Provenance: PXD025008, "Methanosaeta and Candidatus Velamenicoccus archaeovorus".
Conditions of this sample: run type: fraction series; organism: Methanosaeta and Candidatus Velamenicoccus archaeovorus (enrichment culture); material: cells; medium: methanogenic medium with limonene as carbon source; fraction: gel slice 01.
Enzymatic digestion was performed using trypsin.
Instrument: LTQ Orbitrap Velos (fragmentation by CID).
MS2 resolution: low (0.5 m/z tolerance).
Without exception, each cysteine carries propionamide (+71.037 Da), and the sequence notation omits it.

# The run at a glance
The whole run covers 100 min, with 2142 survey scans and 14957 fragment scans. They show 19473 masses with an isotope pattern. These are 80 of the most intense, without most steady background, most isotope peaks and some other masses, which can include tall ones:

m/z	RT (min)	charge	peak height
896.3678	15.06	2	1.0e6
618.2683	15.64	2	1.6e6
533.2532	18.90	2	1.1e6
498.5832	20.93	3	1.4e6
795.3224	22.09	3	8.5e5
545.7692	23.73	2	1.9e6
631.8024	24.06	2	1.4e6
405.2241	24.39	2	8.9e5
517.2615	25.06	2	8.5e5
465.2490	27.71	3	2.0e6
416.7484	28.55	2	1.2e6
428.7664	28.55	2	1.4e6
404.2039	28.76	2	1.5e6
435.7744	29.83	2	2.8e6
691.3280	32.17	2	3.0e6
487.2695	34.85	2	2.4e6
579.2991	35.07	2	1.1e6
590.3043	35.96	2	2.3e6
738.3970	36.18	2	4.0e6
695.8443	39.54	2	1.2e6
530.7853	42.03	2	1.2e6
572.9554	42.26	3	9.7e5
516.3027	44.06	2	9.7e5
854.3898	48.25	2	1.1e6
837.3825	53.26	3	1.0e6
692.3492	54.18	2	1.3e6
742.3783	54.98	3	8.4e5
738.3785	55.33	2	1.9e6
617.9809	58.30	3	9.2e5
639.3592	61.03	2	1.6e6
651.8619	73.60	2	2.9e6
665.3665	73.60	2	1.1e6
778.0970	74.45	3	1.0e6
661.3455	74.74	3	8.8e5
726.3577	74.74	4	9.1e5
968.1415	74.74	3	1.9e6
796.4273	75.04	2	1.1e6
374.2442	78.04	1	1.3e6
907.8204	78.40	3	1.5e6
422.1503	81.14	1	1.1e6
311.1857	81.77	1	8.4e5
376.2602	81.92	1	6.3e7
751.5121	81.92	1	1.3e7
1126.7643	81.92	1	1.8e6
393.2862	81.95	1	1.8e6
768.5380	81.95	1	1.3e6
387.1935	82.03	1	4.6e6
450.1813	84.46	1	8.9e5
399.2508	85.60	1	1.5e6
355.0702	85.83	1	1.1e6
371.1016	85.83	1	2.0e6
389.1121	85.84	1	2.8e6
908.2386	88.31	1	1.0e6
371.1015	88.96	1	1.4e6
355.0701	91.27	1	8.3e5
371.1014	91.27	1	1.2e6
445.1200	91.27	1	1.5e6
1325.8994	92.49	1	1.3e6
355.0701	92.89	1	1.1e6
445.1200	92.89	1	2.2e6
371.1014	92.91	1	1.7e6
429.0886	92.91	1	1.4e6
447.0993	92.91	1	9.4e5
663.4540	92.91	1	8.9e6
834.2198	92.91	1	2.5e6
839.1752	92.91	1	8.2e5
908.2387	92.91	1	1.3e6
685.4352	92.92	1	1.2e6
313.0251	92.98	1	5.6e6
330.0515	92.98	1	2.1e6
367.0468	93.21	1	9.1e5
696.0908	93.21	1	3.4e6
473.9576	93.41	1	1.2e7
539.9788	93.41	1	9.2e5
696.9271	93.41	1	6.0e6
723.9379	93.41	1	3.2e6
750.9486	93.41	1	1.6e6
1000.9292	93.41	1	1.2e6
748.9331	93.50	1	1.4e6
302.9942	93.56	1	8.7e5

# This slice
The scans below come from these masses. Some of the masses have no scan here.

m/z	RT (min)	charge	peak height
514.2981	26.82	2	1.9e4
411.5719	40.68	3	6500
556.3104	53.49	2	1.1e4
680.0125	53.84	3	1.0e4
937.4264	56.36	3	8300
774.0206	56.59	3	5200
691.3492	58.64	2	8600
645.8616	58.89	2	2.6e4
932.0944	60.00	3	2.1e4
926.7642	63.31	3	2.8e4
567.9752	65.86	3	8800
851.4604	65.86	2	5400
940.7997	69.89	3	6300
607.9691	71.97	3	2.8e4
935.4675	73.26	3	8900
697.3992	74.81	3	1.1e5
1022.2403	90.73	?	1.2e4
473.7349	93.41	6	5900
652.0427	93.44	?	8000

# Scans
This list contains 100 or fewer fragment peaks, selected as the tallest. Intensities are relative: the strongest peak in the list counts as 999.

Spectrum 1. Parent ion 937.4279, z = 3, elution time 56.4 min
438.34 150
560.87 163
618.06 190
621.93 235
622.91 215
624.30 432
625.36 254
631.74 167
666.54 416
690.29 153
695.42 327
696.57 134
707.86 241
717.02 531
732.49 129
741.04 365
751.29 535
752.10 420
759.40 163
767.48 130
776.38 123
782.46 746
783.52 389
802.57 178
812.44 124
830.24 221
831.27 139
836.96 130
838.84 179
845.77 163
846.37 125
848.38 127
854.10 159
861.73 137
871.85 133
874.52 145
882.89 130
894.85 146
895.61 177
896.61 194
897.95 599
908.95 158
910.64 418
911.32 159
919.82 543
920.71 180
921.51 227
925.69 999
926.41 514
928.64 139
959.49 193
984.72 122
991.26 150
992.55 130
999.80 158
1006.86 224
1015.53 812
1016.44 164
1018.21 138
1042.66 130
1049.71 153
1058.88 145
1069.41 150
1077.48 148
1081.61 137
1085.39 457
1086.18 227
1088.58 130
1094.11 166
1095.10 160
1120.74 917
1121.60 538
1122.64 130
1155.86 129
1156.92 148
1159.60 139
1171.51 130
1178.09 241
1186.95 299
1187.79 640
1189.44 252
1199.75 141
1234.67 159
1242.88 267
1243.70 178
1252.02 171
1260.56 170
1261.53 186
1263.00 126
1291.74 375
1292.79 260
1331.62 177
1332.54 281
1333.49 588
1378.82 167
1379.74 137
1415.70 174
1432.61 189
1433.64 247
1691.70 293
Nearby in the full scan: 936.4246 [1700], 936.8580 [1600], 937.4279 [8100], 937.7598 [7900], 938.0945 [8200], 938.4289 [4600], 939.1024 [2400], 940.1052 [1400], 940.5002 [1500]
Fragment assignments:
  1120.74 y(9)
  782.46 y(6)
  1121.60 y(9) iso1
  751.29 b(14)-H2O^2+
  717.02 b(13)^2+
  926.41 y(17)^2+
  624.30 y(4)
  666.54 b(12)^2+
  783.52 y(6) iso1
  1291.74 y(11)
  695.42 y(5)
  1332.54 b(24)^2+ or y(24)^2+
  1292.79 y(11) iso1
  707.86 b(13)-H2O^2+
  1178.09 b(22)-H2O^2+
  959.49 b(8)
  618.06 y(10)^2+
  1432.61 b(13)
  895.61 y(7)
  1331.62 b(12)
  1260.56 b(11)
  1378.82 y(12)
  1094.11 b(21)^2+
  759.40 b(6)
  560.87 y(9)^2+
  1234.67 y(10)
  1049.71 b(20)-H2O^2+
  438.34 y(3)
  991.26 y(18)^2+
  1156.92 y(21)^2+
  1379.74 y(12) iso1
  696.57 y(5) iso1
  1088.58 b(9)
  1171.51 b(10)-H2O
  836.96 b(16)-H2O^2+
  812.44 b(7)-H2O
Top candidate: M(ox)STYM(ox)LAEETAATSGNPQLSAWQYK
Confidence: near certain

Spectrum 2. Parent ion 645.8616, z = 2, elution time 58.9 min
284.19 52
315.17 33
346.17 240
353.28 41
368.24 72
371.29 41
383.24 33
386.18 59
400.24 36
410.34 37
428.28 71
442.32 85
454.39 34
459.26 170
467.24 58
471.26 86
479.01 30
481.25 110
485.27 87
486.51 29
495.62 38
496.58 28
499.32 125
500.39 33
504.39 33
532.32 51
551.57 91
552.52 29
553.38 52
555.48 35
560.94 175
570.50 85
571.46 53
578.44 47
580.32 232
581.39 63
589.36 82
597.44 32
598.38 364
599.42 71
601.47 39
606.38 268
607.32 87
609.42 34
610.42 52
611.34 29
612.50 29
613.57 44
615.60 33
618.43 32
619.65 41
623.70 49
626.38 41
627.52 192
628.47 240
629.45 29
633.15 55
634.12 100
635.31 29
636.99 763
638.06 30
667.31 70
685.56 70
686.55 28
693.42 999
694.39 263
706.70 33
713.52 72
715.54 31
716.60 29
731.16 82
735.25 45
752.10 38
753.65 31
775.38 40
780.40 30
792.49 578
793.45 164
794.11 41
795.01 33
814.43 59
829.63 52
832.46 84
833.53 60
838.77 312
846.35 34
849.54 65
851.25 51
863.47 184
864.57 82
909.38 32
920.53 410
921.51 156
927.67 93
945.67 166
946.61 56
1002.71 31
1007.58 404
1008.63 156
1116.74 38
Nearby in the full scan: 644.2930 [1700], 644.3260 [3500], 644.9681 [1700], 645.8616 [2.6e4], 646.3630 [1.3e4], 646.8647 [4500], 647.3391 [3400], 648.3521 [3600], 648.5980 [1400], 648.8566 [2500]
Fragment assignments:
  693.42 y(6)
  636.99 precursor-H2O^2+
  792.49 y(7)
  920.53 y(9)
  1007.58 y(10)
  598.38 b(7)
  606.38 y(5)
  694.39 y(6) iso1
  346.17 y(3)
  580.32 b(7)-H2O or y(12)-H2O^2+
  863.47 y(8)
  560.94 y(11)^2+
  459.26 y(4)
  945.67 b(10)
  793.45 y(7) iso1
  921.51 y(9) iso1
  1008.63 y(10) iso1
  499.32 b(6)
  481.25 b(6)-H2O
  607.32 y(5) iso1
  442.32 y(4)-NH3
  832.46 b(9)
  589.36 y(5)-NH3 or y(12)^2+
  864.57 y(8) iso1
  428.28 b(5)
  599.42 b(7) iso1
  685.56 b(8)
  814.43 b(9)-H2O
  946.61 b(10) iso1
  284.19 b(3)
  371.29 b(4)
  353.28 b(4)-H2O
  1116.74 b(12)
  410.34 b(5)-H2O
  400.24 a(5)
  500.39 b(6) iso1
  1002.71 b(11)
  686.55 b(8) iso1
Top candidate: LGLSGAVSFLGNR
Confidence: near certain

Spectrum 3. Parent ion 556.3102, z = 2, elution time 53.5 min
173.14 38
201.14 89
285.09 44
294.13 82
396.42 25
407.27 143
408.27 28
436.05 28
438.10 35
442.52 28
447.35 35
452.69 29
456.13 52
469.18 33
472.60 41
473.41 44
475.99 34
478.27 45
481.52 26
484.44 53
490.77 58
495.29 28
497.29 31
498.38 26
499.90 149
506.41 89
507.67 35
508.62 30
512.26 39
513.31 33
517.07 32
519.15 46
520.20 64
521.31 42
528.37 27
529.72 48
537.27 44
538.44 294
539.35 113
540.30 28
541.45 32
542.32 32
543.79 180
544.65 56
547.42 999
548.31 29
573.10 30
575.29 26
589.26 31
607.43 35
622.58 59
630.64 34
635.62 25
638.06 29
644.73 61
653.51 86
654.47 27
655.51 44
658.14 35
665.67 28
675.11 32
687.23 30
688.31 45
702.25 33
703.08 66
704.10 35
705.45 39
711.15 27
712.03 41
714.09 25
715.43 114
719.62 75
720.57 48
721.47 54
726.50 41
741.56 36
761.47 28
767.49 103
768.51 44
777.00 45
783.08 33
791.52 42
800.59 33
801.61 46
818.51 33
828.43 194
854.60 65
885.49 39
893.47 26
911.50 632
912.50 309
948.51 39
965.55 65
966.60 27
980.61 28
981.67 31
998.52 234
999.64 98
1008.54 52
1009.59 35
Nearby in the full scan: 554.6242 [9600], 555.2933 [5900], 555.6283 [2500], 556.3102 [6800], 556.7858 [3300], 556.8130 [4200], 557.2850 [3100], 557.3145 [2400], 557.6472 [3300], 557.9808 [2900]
Fragment assignments:
  547.42 precursor-H2O^2+
  911.50 y(8)
  912.50 y(8) iso1
  998.52 y(9)
  499.90 y(9)^2+
  407.27 y(3)
  767.49 y(6)
  999.64 y(9) iso1
  201.14 b(2)
  506.41 y(4)
  653.51 y(5)
  294.13 y(2)
  854.60 y(7)
  965.55 b(9)
  688.31 b(7)-NH3
  768.51 y(6) iso1
  948.51 b(9)-NH3
  705.45 b(7)
  173.14 a(2)
  818.51 b(8)
  589.26 b(6)-NH3
  408.27 y(3) iso1
  966.60 b(9) iso1
  654.47 y(5) iso1
  893.47 y(8)-H2O
Top candidate: LSGSNFVLFK
Confidence: near certain

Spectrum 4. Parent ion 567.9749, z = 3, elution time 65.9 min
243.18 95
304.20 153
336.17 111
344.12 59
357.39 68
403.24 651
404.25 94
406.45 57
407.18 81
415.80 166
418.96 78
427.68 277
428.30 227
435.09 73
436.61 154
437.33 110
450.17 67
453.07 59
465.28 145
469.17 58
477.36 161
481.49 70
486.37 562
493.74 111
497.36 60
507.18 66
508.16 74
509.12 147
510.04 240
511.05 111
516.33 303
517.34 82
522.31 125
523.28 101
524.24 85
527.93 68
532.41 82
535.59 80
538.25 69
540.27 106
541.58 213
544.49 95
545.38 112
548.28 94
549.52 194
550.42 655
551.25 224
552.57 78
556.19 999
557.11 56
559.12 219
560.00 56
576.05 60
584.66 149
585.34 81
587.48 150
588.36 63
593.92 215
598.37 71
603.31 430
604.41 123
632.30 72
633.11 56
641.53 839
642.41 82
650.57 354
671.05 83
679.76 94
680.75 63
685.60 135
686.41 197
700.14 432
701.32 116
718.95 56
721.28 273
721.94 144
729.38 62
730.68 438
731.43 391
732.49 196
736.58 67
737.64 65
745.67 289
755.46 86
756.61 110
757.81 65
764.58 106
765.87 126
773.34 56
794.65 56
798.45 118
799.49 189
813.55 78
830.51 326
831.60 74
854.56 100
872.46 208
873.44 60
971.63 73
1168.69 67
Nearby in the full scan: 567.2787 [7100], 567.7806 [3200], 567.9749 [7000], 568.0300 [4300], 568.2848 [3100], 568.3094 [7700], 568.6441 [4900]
Fragment assignments:
  641.53 b(14)-H2O^2+
  550.42 b(12)^2+
  403.24 y(3)
  486.37 b(11)^2+
  730.68 y(14)^2+
  700.14 b(15)^2+
  603.31 y(5)
  731.43 y(6)
  650.57 b(14)^2+
  830.51 y(7)
  516.33 y(4)
  593.92 b(13)^2+
  872.46 b(10)
  732.49 y(6) iso1
  415.80 y(7)^2+
  477.36 b(11)-H2O^2+
  304.20 y(2)
  465.28 y(8)^2+
  765.87 y(15)^2+
  604.41 y(5) iso1
  764.58 b(16)^2+
  544.49 y(10)^2+
  243.18 b(3)
  404.25 y(3) iso1
  755.46 b(16)-H2O^2+ or b(9)-H2O
  517.34 y(4) iso1
  813.55 y(7)-NH3
  831.60 y(7) iso1
  971.63 b(11)
  598.37 b(7)-NH3
  1168.69 b(13)-H2O
  873.44 b(10) iso1
  344.12 b(4)
  794.65 y(16)^2+
  773.34 b(9)
Top candidate: NGATGTIGTVVQSLVER
Confidence: near certain

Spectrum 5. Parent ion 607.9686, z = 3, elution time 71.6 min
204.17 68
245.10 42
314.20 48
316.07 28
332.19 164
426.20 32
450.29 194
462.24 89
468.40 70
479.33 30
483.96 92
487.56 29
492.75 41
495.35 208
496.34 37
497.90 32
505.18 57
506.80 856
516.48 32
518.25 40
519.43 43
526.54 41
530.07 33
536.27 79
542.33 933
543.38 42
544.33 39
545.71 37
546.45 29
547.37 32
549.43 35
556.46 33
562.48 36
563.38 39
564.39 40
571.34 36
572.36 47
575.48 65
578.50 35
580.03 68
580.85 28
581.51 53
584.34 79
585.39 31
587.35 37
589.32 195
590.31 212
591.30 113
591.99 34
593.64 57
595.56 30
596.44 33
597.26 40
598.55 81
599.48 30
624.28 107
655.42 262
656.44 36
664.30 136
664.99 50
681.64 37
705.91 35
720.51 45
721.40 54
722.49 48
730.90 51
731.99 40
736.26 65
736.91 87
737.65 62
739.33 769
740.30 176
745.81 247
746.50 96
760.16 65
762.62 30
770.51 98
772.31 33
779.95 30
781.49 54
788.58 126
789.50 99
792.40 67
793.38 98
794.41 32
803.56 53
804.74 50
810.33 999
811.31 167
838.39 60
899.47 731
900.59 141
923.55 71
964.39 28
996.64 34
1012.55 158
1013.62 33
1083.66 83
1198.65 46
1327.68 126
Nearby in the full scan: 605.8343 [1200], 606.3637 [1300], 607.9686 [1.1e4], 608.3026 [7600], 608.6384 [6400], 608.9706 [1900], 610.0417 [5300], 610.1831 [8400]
Fragment assignments:
  810.33 y(6)
  542.33 b(9)^2+
  506.80 b(8)^2+
  739.33 y(5)
  899.47 b(7)
  450.29 y(3)
  740.30 y(5) iso1
  811.31 y(6) iso1
  1012.55 b(8)
  900.59 b(7) iso1
  624.28 y(4)
  770.51 b(6)
  793.38 y(6)-NH3
  462.24 y(7)^2+
  1083.66 b(9)
  923.55 y(7)
  792.40 y(6)-H2O
  1198.65 b(10)
  1013.62 b(8) iso1
  794.41 y(6)-NH3 iso1
Top candidate: KLERNEELADCFQR
Confidence: likely
Other possibilities: KLERNEEALDCFQR (long shot)
Two adjacent residues could be the other way round.

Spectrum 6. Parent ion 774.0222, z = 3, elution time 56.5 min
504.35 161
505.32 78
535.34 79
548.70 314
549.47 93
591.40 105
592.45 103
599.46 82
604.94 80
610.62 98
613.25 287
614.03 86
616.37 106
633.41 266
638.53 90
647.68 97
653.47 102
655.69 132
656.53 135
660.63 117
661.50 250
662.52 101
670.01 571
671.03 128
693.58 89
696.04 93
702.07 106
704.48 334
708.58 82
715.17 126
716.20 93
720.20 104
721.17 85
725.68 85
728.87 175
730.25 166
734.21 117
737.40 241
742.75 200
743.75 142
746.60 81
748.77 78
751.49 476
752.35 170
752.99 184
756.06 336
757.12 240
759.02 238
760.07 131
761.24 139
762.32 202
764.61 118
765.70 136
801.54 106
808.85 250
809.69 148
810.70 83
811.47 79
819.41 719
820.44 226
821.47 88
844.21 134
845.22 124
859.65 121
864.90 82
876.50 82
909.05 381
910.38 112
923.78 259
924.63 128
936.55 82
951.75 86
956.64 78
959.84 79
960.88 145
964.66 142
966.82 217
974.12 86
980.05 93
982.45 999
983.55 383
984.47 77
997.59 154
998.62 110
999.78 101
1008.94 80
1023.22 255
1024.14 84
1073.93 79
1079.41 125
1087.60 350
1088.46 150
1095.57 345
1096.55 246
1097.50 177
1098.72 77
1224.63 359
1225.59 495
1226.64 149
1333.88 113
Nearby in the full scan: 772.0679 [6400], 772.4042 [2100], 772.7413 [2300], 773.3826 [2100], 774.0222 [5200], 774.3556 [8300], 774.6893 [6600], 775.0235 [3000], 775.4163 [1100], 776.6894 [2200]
Fragment assignments:
  982.45 y(8)
  819.41 y(7)
  670.01 b(11)^2+
  1225.59 b(10)
  751.49 b(12)^2+
  983.55 y(8) iso1
  909.05 b(15)^2+
  1224.63 y(10)
  1087.60 b(18)^2+
  1095.57 y(9)
  704.48 y(6)
  548.70 b(9)^2+ or y(9)^2+
  613.25 b(10)^2+ or y(10)^2+
  633.41 y(5)
  1023.22 b(17)^2+
  808.85 b(13)^2+
  820.44 y(7) iso1
  504.35 y(4)
  1226.64 b(10) iso1
  616.37 y(5)-NH3
Top candidate: GEKEEFNYVEIYDAEDIEK
Confidence: near certain

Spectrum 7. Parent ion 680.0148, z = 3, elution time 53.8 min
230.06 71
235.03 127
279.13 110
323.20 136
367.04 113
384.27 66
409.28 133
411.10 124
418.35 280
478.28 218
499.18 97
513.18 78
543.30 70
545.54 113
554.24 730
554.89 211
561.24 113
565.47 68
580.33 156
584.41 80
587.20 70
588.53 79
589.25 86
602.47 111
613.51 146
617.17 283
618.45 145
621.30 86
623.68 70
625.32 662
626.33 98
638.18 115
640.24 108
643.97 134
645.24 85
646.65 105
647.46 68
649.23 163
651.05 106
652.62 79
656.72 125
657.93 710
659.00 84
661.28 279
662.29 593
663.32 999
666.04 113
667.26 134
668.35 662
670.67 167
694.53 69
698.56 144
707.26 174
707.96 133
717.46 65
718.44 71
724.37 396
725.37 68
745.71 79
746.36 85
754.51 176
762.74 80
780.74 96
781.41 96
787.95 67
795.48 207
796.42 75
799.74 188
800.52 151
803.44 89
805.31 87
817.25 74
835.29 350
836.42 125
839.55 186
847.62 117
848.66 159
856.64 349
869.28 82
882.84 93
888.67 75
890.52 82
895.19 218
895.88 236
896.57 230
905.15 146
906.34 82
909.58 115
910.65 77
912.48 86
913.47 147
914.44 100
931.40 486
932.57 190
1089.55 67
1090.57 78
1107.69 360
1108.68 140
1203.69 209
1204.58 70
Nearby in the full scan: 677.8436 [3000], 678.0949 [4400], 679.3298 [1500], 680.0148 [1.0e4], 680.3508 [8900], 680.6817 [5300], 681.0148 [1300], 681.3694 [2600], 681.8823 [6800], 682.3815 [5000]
Fragment assignments:
  554.24 y(10)^2+
  657.93 b(13)^2+
  625.32 y(5)
  931.40 b(9)
  724.37 y(6)
  1107.69 y(10)
  478.28 y(4)
  795.48 y(7)
  754.51 y(14)^2+
  848.66 y(16)^2+
  913.47 b(9)-H2O
  905.15 y(17)^2+
  618.45 y(11)^2+
  1108.68 y(10) iso1
  909.58 y(8)
  914.44 b(9)-H2O iso1
  626.33 y(5) iso1
  882.84 b(17)^2+
  803.44 b(8)
  746.36 b(7)
  513.18 b(5)-H2O
  1090.57 y(10)-NH3
  910.65 y(8) iso1
  796.42 y(7) iso1
  230.06 b(2)
  718.44 a(7)
  725.37 y(6) iso1
  565.47 b(11)^2+
  1089.55 y(10)-H2O
Top candidate: TQLSTSQGQPTNAVFGFVR
Confidence: near certain

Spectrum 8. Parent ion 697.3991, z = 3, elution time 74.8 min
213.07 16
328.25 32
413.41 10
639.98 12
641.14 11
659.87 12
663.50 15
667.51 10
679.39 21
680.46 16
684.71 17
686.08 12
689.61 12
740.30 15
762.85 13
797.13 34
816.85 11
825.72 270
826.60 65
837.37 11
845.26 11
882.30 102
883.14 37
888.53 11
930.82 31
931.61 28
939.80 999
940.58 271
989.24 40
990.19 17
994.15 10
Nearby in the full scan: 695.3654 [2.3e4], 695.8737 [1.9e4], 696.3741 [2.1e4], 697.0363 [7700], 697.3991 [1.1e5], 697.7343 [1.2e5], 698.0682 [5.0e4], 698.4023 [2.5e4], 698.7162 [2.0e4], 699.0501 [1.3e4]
Fragment assignments:
  939.80 y(17)^2+
  825.72 y(15)^2+
  882.30 y(16)^2+
  989.24 y(18)^2+
  797.13 y(14)^2+
  328.25 b(3)
Top candidate: LVDLGNTVLVVEHNLDVIK
Confidence: very likely

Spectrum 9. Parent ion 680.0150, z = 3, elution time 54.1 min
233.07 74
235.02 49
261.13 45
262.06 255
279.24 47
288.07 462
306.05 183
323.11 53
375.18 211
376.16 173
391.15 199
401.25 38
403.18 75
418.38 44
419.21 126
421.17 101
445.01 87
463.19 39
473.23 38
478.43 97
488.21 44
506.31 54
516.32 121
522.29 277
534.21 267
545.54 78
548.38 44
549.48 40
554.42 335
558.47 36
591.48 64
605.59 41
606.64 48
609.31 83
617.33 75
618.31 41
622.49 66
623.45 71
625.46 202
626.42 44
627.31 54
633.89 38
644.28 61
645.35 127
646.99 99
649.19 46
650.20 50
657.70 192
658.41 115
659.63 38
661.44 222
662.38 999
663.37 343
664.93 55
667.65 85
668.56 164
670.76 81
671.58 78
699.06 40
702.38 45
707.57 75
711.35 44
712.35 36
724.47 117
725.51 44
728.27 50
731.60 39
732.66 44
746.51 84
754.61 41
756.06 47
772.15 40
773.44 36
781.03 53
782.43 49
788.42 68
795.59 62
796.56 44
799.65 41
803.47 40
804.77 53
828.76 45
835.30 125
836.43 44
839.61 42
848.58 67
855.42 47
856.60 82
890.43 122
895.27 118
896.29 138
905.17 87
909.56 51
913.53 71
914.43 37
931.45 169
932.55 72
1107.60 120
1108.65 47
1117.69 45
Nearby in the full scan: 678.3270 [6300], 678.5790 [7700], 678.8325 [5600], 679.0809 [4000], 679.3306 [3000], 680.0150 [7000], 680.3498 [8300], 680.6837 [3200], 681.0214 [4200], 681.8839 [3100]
The same precursor as scan 7 and at about the same time. The peaks in common include scan 7's y(5), y(6), y(7), y(8), y(10), y(10)^2+, y(16)^2+ and y(17)^2+.
Fragment assignments:
  554.42 y(10)^2+
  625.46 y(5)
  657.70 b(13)^2+
  931.45 b(9)
  1107.60 y(10)
  724.47 y(6)
  421.17 y(3)
  646.99 y(12)^2+
  478.43 y(4)
  905.17 y(17)^2+
  746.51 b(7)
  848.58 y(16)^2+
  795.59 y(7)
  909.56 y(8)
  1108.65 y(10) iso1
  725.51 y(6) iso1
  626.42 y(5) iso1
  803.47 b(8)
Top candidate: TQLSTSQGQPTNAVFGFVR
Confidence: near certain

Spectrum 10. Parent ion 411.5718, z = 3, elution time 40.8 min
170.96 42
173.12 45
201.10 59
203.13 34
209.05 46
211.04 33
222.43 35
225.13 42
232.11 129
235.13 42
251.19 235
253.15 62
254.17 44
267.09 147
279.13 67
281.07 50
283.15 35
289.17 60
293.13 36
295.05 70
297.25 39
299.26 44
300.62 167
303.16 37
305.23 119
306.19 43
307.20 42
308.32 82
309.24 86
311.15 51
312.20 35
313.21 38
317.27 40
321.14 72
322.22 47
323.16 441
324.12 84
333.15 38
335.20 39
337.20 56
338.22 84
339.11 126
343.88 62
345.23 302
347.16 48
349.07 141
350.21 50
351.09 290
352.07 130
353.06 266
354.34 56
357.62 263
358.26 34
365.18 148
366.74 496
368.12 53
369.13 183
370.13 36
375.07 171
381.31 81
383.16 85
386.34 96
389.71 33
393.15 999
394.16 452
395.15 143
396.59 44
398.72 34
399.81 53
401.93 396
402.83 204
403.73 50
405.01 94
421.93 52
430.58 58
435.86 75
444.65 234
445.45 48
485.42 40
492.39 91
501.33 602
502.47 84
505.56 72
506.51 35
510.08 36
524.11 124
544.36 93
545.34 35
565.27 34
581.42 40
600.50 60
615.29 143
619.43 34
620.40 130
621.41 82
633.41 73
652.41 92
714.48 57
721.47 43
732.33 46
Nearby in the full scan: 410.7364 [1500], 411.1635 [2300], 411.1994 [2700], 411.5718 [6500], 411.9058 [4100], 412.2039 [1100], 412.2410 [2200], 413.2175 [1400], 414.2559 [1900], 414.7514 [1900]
Fragment assignments:
  501.33 y(5) or b(9)^2+
  366.74 b(6)^2+
  345.23 y(3)
  251.19 y(5)^2+
  300.62 y(6)^2+
  232.11 y(2)
  386.34 b(7)-H2O^2+
  308.32 b(5)-H2O^2+
  633.41 b(5)
  732.33 b(6)
Top candidate: EKEFVVGVIGR
Confidence: near certain

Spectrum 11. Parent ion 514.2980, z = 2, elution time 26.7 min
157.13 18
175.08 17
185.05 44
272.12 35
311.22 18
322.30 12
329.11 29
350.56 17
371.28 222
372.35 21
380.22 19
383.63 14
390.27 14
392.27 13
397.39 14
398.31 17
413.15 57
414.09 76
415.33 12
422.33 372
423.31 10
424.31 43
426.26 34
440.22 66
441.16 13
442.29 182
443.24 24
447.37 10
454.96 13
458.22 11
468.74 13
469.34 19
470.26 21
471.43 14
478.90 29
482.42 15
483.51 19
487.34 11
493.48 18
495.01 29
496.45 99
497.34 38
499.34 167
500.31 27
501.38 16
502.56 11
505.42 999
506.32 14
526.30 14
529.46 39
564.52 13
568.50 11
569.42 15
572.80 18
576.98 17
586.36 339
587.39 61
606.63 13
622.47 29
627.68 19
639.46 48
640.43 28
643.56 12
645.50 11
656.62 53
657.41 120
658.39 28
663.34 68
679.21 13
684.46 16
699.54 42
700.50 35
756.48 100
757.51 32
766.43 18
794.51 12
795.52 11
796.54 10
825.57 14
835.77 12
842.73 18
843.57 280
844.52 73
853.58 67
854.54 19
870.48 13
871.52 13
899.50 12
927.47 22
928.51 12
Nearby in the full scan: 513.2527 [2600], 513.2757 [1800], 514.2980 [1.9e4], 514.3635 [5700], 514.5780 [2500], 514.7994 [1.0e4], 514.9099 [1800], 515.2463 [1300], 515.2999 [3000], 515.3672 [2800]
Fragment assignments:
  505.42 precursor-H2O^2+
  586.36 b(6)
  371.28 y(3)
  442.29 y(4)
  499.34 y(5)
  657.41 b(7)
  756.48 b(8)
  853.58 b(9)
  587.39 b(6) iso1
  639.46 b(7)-H2O
  424.31 y(4)-H2O
  529.46 b(5)
  272.12 y(2)
  757.51 b(8) iso1
  658.39 b(7) iso1
  500.31 y(5) iso1
  443.24 y(4) iso1
  372.35 y(3) iso1
  854.54 b(9) iso1
Top candidate: GTEIKGAVPR
Confidence: near certain

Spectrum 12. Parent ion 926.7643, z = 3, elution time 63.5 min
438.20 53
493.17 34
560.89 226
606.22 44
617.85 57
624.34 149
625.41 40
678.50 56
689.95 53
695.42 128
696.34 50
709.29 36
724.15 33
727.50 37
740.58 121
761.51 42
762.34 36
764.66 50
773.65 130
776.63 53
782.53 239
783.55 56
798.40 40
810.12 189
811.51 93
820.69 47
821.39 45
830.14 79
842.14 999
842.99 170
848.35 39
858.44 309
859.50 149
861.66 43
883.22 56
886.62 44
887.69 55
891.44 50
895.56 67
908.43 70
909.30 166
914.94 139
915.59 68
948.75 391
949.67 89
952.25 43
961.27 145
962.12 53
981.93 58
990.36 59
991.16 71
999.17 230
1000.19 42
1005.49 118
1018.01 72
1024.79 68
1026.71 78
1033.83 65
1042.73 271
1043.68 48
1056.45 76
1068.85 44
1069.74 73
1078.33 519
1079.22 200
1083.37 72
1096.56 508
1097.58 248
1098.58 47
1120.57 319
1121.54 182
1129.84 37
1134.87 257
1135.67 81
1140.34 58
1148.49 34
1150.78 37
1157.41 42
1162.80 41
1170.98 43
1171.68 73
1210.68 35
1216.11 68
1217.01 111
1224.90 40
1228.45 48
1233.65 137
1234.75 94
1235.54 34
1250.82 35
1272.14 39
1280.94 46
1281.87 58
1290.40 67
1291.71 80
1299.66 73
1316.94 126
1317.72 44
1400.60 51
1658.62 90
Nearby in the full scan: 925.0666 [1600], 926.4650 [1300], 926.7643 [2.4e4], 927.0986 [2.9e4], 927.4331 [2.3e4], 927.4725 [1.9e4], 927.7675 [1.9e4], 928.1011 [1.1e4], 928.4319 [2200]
Against scan 1, this peptide measures about 31.99 Da lighter. The peaks in common include that scan's y(4), y(5), y(6), y(7), y(9), y(9)^2+, y(11) and y(18)^2+. Moved by the same mass: scan 1's b(6) to 727.50, b(9) to 1056.45, b(11) to 1228.45, b(12) to 1299.66, b(13) to 1400.60.
Fragment assignments:
  1078.33 b(21)^2+
  1120.57 y(9)
  1042.73 b(20)^2+
  782.53 y(6)
  999.17 b(19)^2+
  560.89 y(9)^2+
  1121.54 y(9) iso1
  909.30 b(8)-H2O
  624.34 y(4)
  695.42 y(5)
  1316.94 b(24)^2+
  740.58 y(13)^2+
  1005.49 y(8)-H2O
  811.51 y(15)^2+
  1658.62 b(16)
  1291.71 y(11)
  1026.71 y(19)^2+
  1056.45 b(9)
  1299.66 b(12)
  991.16 y(18)^2+
  895.56 y(7)
  783.55 y(6) iso1
  438.20 y(3)
  689.95 y(12)^2+
  1400.60 b(13)
  696.34 y(5) iso1
  1228.45 b(11)
  1157.41 b(10)
  798.40 b(7)
  625.41 y(4) iso1
  727.50 b(6)
Top candidate: MSTYMLAEETAATSGNPQLSAWQYK
Confidence: near certain

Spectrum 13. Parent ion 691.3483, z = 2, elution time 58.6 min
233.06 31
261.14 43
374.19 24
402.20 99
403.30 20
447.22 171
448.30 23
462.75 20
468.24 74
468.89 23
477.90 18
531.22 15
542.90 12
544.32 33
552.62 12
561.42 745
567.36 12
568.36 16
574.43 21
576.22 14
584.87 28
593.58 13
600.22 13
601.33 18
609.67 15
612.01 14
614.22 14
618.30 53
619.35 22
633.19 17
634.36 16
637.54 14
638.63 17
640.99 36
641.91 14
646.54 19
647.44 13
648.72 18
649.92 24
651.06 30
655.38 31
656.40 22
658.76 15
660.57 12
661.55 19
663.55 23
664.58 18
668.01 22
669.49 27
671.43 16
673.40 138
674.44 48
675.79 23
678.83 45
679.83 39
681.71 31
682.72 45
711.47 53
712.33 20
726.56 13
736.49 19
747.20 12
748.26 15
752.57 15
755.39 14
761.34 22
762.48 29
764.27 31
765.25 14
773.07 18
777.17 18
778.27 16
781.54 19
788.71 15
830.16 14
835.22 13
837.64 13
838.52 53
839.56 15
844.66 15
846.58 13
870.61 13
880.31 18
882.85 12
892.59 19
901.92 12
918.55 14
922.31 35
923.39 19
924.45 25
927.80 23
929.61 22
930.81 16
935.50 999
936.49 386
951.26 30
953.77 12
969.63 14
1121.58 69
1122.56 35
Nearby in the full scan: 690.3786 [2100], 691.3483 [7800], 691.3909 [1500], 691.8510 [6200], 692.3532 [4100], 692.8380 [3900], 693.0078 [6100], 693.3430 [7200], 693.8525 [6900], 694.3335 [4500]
Fragment assignments:
  935.50 y(8)
  561.42 y(9)^2+
  936.49 y(8) iso1
  447.22 b(3)
  402.20 y(3)
  468.24 y(8)^2+
  1121.58 y(9)
  838.52 y(7)
  618.30 y(5)
  261.14 b(2)
  1122.56 y(9) iso1
  544.32 b(4)
  233.06 a(2)
  448.30 b(3) iso1
  619.35 y(5) iso1
  403.30 y(3) iso1
  839.56 y(7) iso1
Top candidate: FLWPGYSENLR
Confidence: near certain

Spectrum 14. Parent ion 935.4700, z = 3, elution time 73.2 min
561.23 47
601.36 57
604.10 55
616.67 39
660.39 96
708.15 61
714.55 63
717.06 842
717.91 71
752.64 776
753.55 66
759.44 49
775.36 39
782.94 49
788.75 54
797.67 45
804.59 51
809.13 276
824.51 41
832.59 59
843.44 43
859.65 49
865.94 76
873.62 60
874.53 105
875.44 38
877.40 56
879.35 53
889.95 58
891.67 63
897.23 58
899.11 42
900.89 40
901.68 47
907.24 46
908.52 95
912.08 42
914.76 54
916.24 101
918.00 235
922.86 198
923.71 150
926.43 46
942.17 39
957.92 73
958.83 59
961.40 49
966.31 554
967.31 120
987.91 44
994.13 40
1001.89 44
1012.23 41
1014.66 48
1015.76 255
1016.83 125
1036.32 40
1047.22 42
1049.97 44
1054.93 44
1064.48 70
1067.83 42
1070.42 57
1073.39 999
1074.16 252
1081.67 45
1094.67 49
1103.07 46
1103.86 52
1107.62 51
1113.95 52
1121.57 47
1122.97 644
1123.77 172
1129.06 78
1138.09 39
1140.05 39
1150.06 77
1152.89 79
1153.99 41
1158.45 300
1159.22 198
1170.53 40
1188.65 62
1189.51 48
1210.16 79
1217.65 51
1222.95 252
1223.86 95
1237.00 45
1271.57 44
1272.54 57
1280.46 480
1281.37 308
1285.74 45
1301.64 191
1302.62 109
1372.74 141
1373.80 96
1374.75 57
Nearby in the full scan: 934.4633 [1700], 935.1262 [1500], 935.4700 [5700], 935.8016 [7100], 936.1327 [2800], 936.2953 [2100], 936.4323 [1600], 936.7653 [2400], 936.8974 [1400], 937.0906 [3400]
Fragment assignments:
  1073.39 y(19)^2+
  717.06 y(12)^2+
  752.64 y(13)^2+
  1122.97 y(20)^2+
  966.31 y(17)^2+
  1280.46 y(23)^2+
  1158.45 y(21)^2+
  809.13 y(14)^2+
  1015.76 y(18)^2+
  1222.95 y(22)^2+
  922.86 y(16)^2+
  1301.64 b(12)
  1372.74 b(13)
  1302.62 b(12) iso1
  874.53 b(8)
  916.24 b(17)-H2O^2+
  1373.80 b(13) iso1
  660.39 b(6)
  714.55 y(6)
  601.36 y(5)
  961.40 b(9)
  561.23 b(5)
  775.36 b(7)
  875.44 b(8) iso1
Top candidate: NMDEAVDVSNLIAPEHLEILTNNPR
Confidence: near certain

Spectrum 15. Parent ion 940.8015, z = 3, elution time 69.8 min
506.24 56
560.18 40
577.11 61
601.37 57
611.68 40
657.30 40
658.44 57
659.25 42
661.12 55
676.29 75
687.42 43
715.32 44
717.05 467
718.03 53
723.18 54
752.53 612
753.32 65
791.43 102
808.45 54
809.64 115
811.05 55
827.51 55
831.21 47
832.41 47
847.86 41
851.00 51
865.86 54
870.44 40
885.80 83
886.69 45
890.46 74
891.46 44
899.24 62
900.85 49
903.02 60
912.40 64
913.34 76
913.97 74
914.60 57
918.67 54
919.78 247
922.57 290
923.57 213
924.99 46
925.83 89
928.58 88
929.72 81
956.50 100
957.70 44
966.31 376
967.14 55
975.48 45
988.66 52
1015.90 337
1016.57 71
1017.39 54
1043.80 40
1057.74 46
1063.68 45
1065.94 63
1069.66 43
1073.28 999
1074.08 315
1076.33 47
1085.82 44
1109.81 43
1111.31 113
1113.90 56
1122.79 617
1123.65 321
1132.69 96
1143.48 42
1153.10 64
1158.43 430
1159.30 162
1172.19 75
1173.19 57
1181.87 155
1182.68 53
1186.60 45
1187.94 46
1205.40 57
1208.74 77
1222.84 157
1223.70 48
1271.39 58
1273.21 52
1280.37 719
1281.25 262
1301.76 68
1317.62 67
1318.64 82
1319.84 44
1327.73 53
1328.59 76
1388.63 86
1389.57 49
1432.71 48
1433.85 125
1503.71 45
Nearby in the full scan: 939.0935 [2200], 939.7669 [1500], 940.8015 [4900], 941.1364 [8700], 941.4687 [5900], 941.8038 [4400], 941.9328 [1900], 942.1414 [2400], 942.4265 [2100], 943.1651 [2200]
Against scan 14, the neutral mass is about 15.99 Da heavier. Recurring here: that scan's y(16)^2+, y(17)^2+, y(18)^2+, y(19)^2+, y(20)^2+, y(21)^2+, y(22)^2+ and y(23)^2+. Shifted by that mass: that scan's b(5) to 577.11, b(6) to 676.29, b(7) to 791.43, b(8) to 890.46, b(13) to 1388.63.
Fragment assignments:
  1073.28 y(19)^2+
  1280.37 y(23)^2+
  1122.79 y(20)^2+
  752.53 y(13)^2+
  717.05 y(12)^2+
  1158.43 y(21)^2+
  966.31 y(17)^2+
  1015.90 y(18)^2+
  922.57 y(16)^2+
  1222.84 y(22)^2+
  791.43 b(7)
  956.50 y(8)
  1388.63 b(13)
  1318.64 y(11)-NH3
  676.29 b(6)
  890.46 b(8)
  577.11 b(5)
  601.37 y(5)
  506.24 b(4)
  827.51 y(7)
  1389.57 b(13) iso1
  1432.71 y(12)
  1503.71 y(13)
  891.46 b(8) iso1
  957.70 y(8) iso1
  1069.66 y(9)
Top candidate: NM(ox)DEAVDVSNLIAPEHLEILTNNPR
Confidence: near certain

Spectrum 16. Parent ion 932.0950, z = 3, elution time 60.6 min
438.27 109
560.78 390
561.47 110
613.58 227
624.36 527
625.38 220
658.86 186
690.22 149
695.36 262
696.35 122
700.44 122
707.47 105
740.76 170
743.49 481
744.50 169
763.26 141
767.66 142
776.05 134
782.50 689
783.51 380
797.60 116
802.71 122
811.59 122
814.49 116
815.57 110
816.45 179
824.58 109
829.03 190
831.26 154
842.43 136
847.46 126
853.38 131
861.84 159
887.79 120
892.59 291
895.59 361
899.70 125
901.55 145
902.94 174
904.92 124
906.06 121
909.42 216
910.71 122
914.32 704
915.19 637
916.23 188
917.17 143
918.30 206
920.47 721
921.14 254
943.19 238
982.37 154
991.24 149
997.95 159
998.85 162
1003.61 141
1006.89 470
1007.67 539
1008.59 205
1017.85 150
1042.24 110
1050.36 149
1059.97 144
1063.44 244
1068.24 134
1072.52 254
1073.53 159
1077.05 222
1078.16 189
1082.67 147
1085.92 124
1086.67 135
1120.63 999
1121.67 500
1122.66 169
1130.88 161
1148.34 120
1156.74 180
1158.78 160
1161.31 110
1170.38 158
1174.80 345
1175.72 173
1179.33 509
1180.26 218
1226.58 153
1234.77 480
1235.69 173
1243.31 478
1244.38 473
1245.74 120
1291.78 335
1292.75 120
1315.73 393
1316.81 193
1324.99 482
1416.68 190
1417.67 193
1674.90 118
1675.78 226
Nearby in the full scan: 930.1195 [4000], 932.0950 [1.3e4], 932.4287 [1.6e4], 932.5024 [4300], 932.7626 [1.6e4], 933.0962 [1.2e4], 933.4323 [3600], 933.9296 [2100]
Against scan 1, this peptide measures about 16.00 Da lighter. Recurring here: that scan's y(5), y(6), y(7), y(9), y(10), y(11), y(18)^2+ and y(21)^2+. Shifted by that mass: that scan's b(6) to 743.49, b(9) to 1072.52, b(12) to 1315.73, b(13) to 1416.68.
Fragment assignments:
  1120.63 y(9)
  782.50 y(6)
  624.36 y(4)
  1179.33 b(22)^2+
  1121.67 y(9) iso1
  1324.99 b(24)^2+
  743.49 b(6)
  1234.77 y(10)
  1243.31 b(23)^2+
  1006.89 b(19)^2+
  1315.73 b(12)
  783.51 y(6) iso1
  895.59 y(7)
  1291.78 y(11)
  695.36 y(5)
  1072.52 b(9)
  625.38 y(4) iso1
  1417.67 b(13) iso1
  1316.81 b(12) iso1
  1416.68 b(13)
  1156.74 y(21)^2+
  1235.69 y(10) iso1
  740.76 y(13)^2+
  744.50 b(6) iso1
  1073.53 b(9) iso1
  1226.58 b(11)-H2O
  991.24 y(18)^2+
  690.22 y(12)^2+
  776.05 y(14)^2+
  696.35 y(5) iso1
  811.59 y(15)^2+
  1292.75 y(11) iso1
  1674.90 b(16)
  814.49 b(7)
  438.27 y(3)
Top candidate: MSTYM(ox)LAEETAATSGNPQLSAWQYK
Confidence: likely
Other possibilities: M(ox)STYMLAEETAATSGNPQLSAWQYK (long shot)
The site of the modification is ambiguous.

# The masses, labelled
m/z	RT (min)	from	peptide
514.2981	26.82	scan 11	GTEIKGAVPR
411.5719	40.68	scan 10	EKEFVVGVIGR
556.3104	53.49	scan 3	LSGSNFVLFK
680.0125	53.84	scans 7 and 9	TQLSTSQGQPTNAVFGFVR
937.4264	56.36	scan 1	M(ox)STYM(ox)LAEETAATSGNPQLSAWQYK
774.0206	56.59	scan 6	GEKEEFNYVEIYDAEDIEK
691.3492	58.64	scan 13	FLWPGYSENLR
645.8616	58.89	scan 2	LGLSGAVSFLGNR
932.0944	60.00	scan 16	MSTYM(ox)LAEETAATSGNPQLSAWQYK (site uncertain)
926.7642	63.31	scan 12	MSTYMLAEETAATSGNPQLSAWQYK
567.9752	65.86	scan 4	NGATGTIGTVVQSLVER
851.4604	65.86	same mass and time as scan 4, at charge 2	NGATGTIGTVVQSLVER
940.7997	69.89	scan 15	NM(ox)DEAVDVSNLIAPEHLEILTNNPR
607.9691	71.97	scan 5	KLERNEELADCFQR (uncertain)
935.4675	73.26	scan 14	NMDEAVDVSNLIAPEHLEILTNNPR
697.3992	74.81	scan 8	LVDLGNTVLVVEHNLDVIK
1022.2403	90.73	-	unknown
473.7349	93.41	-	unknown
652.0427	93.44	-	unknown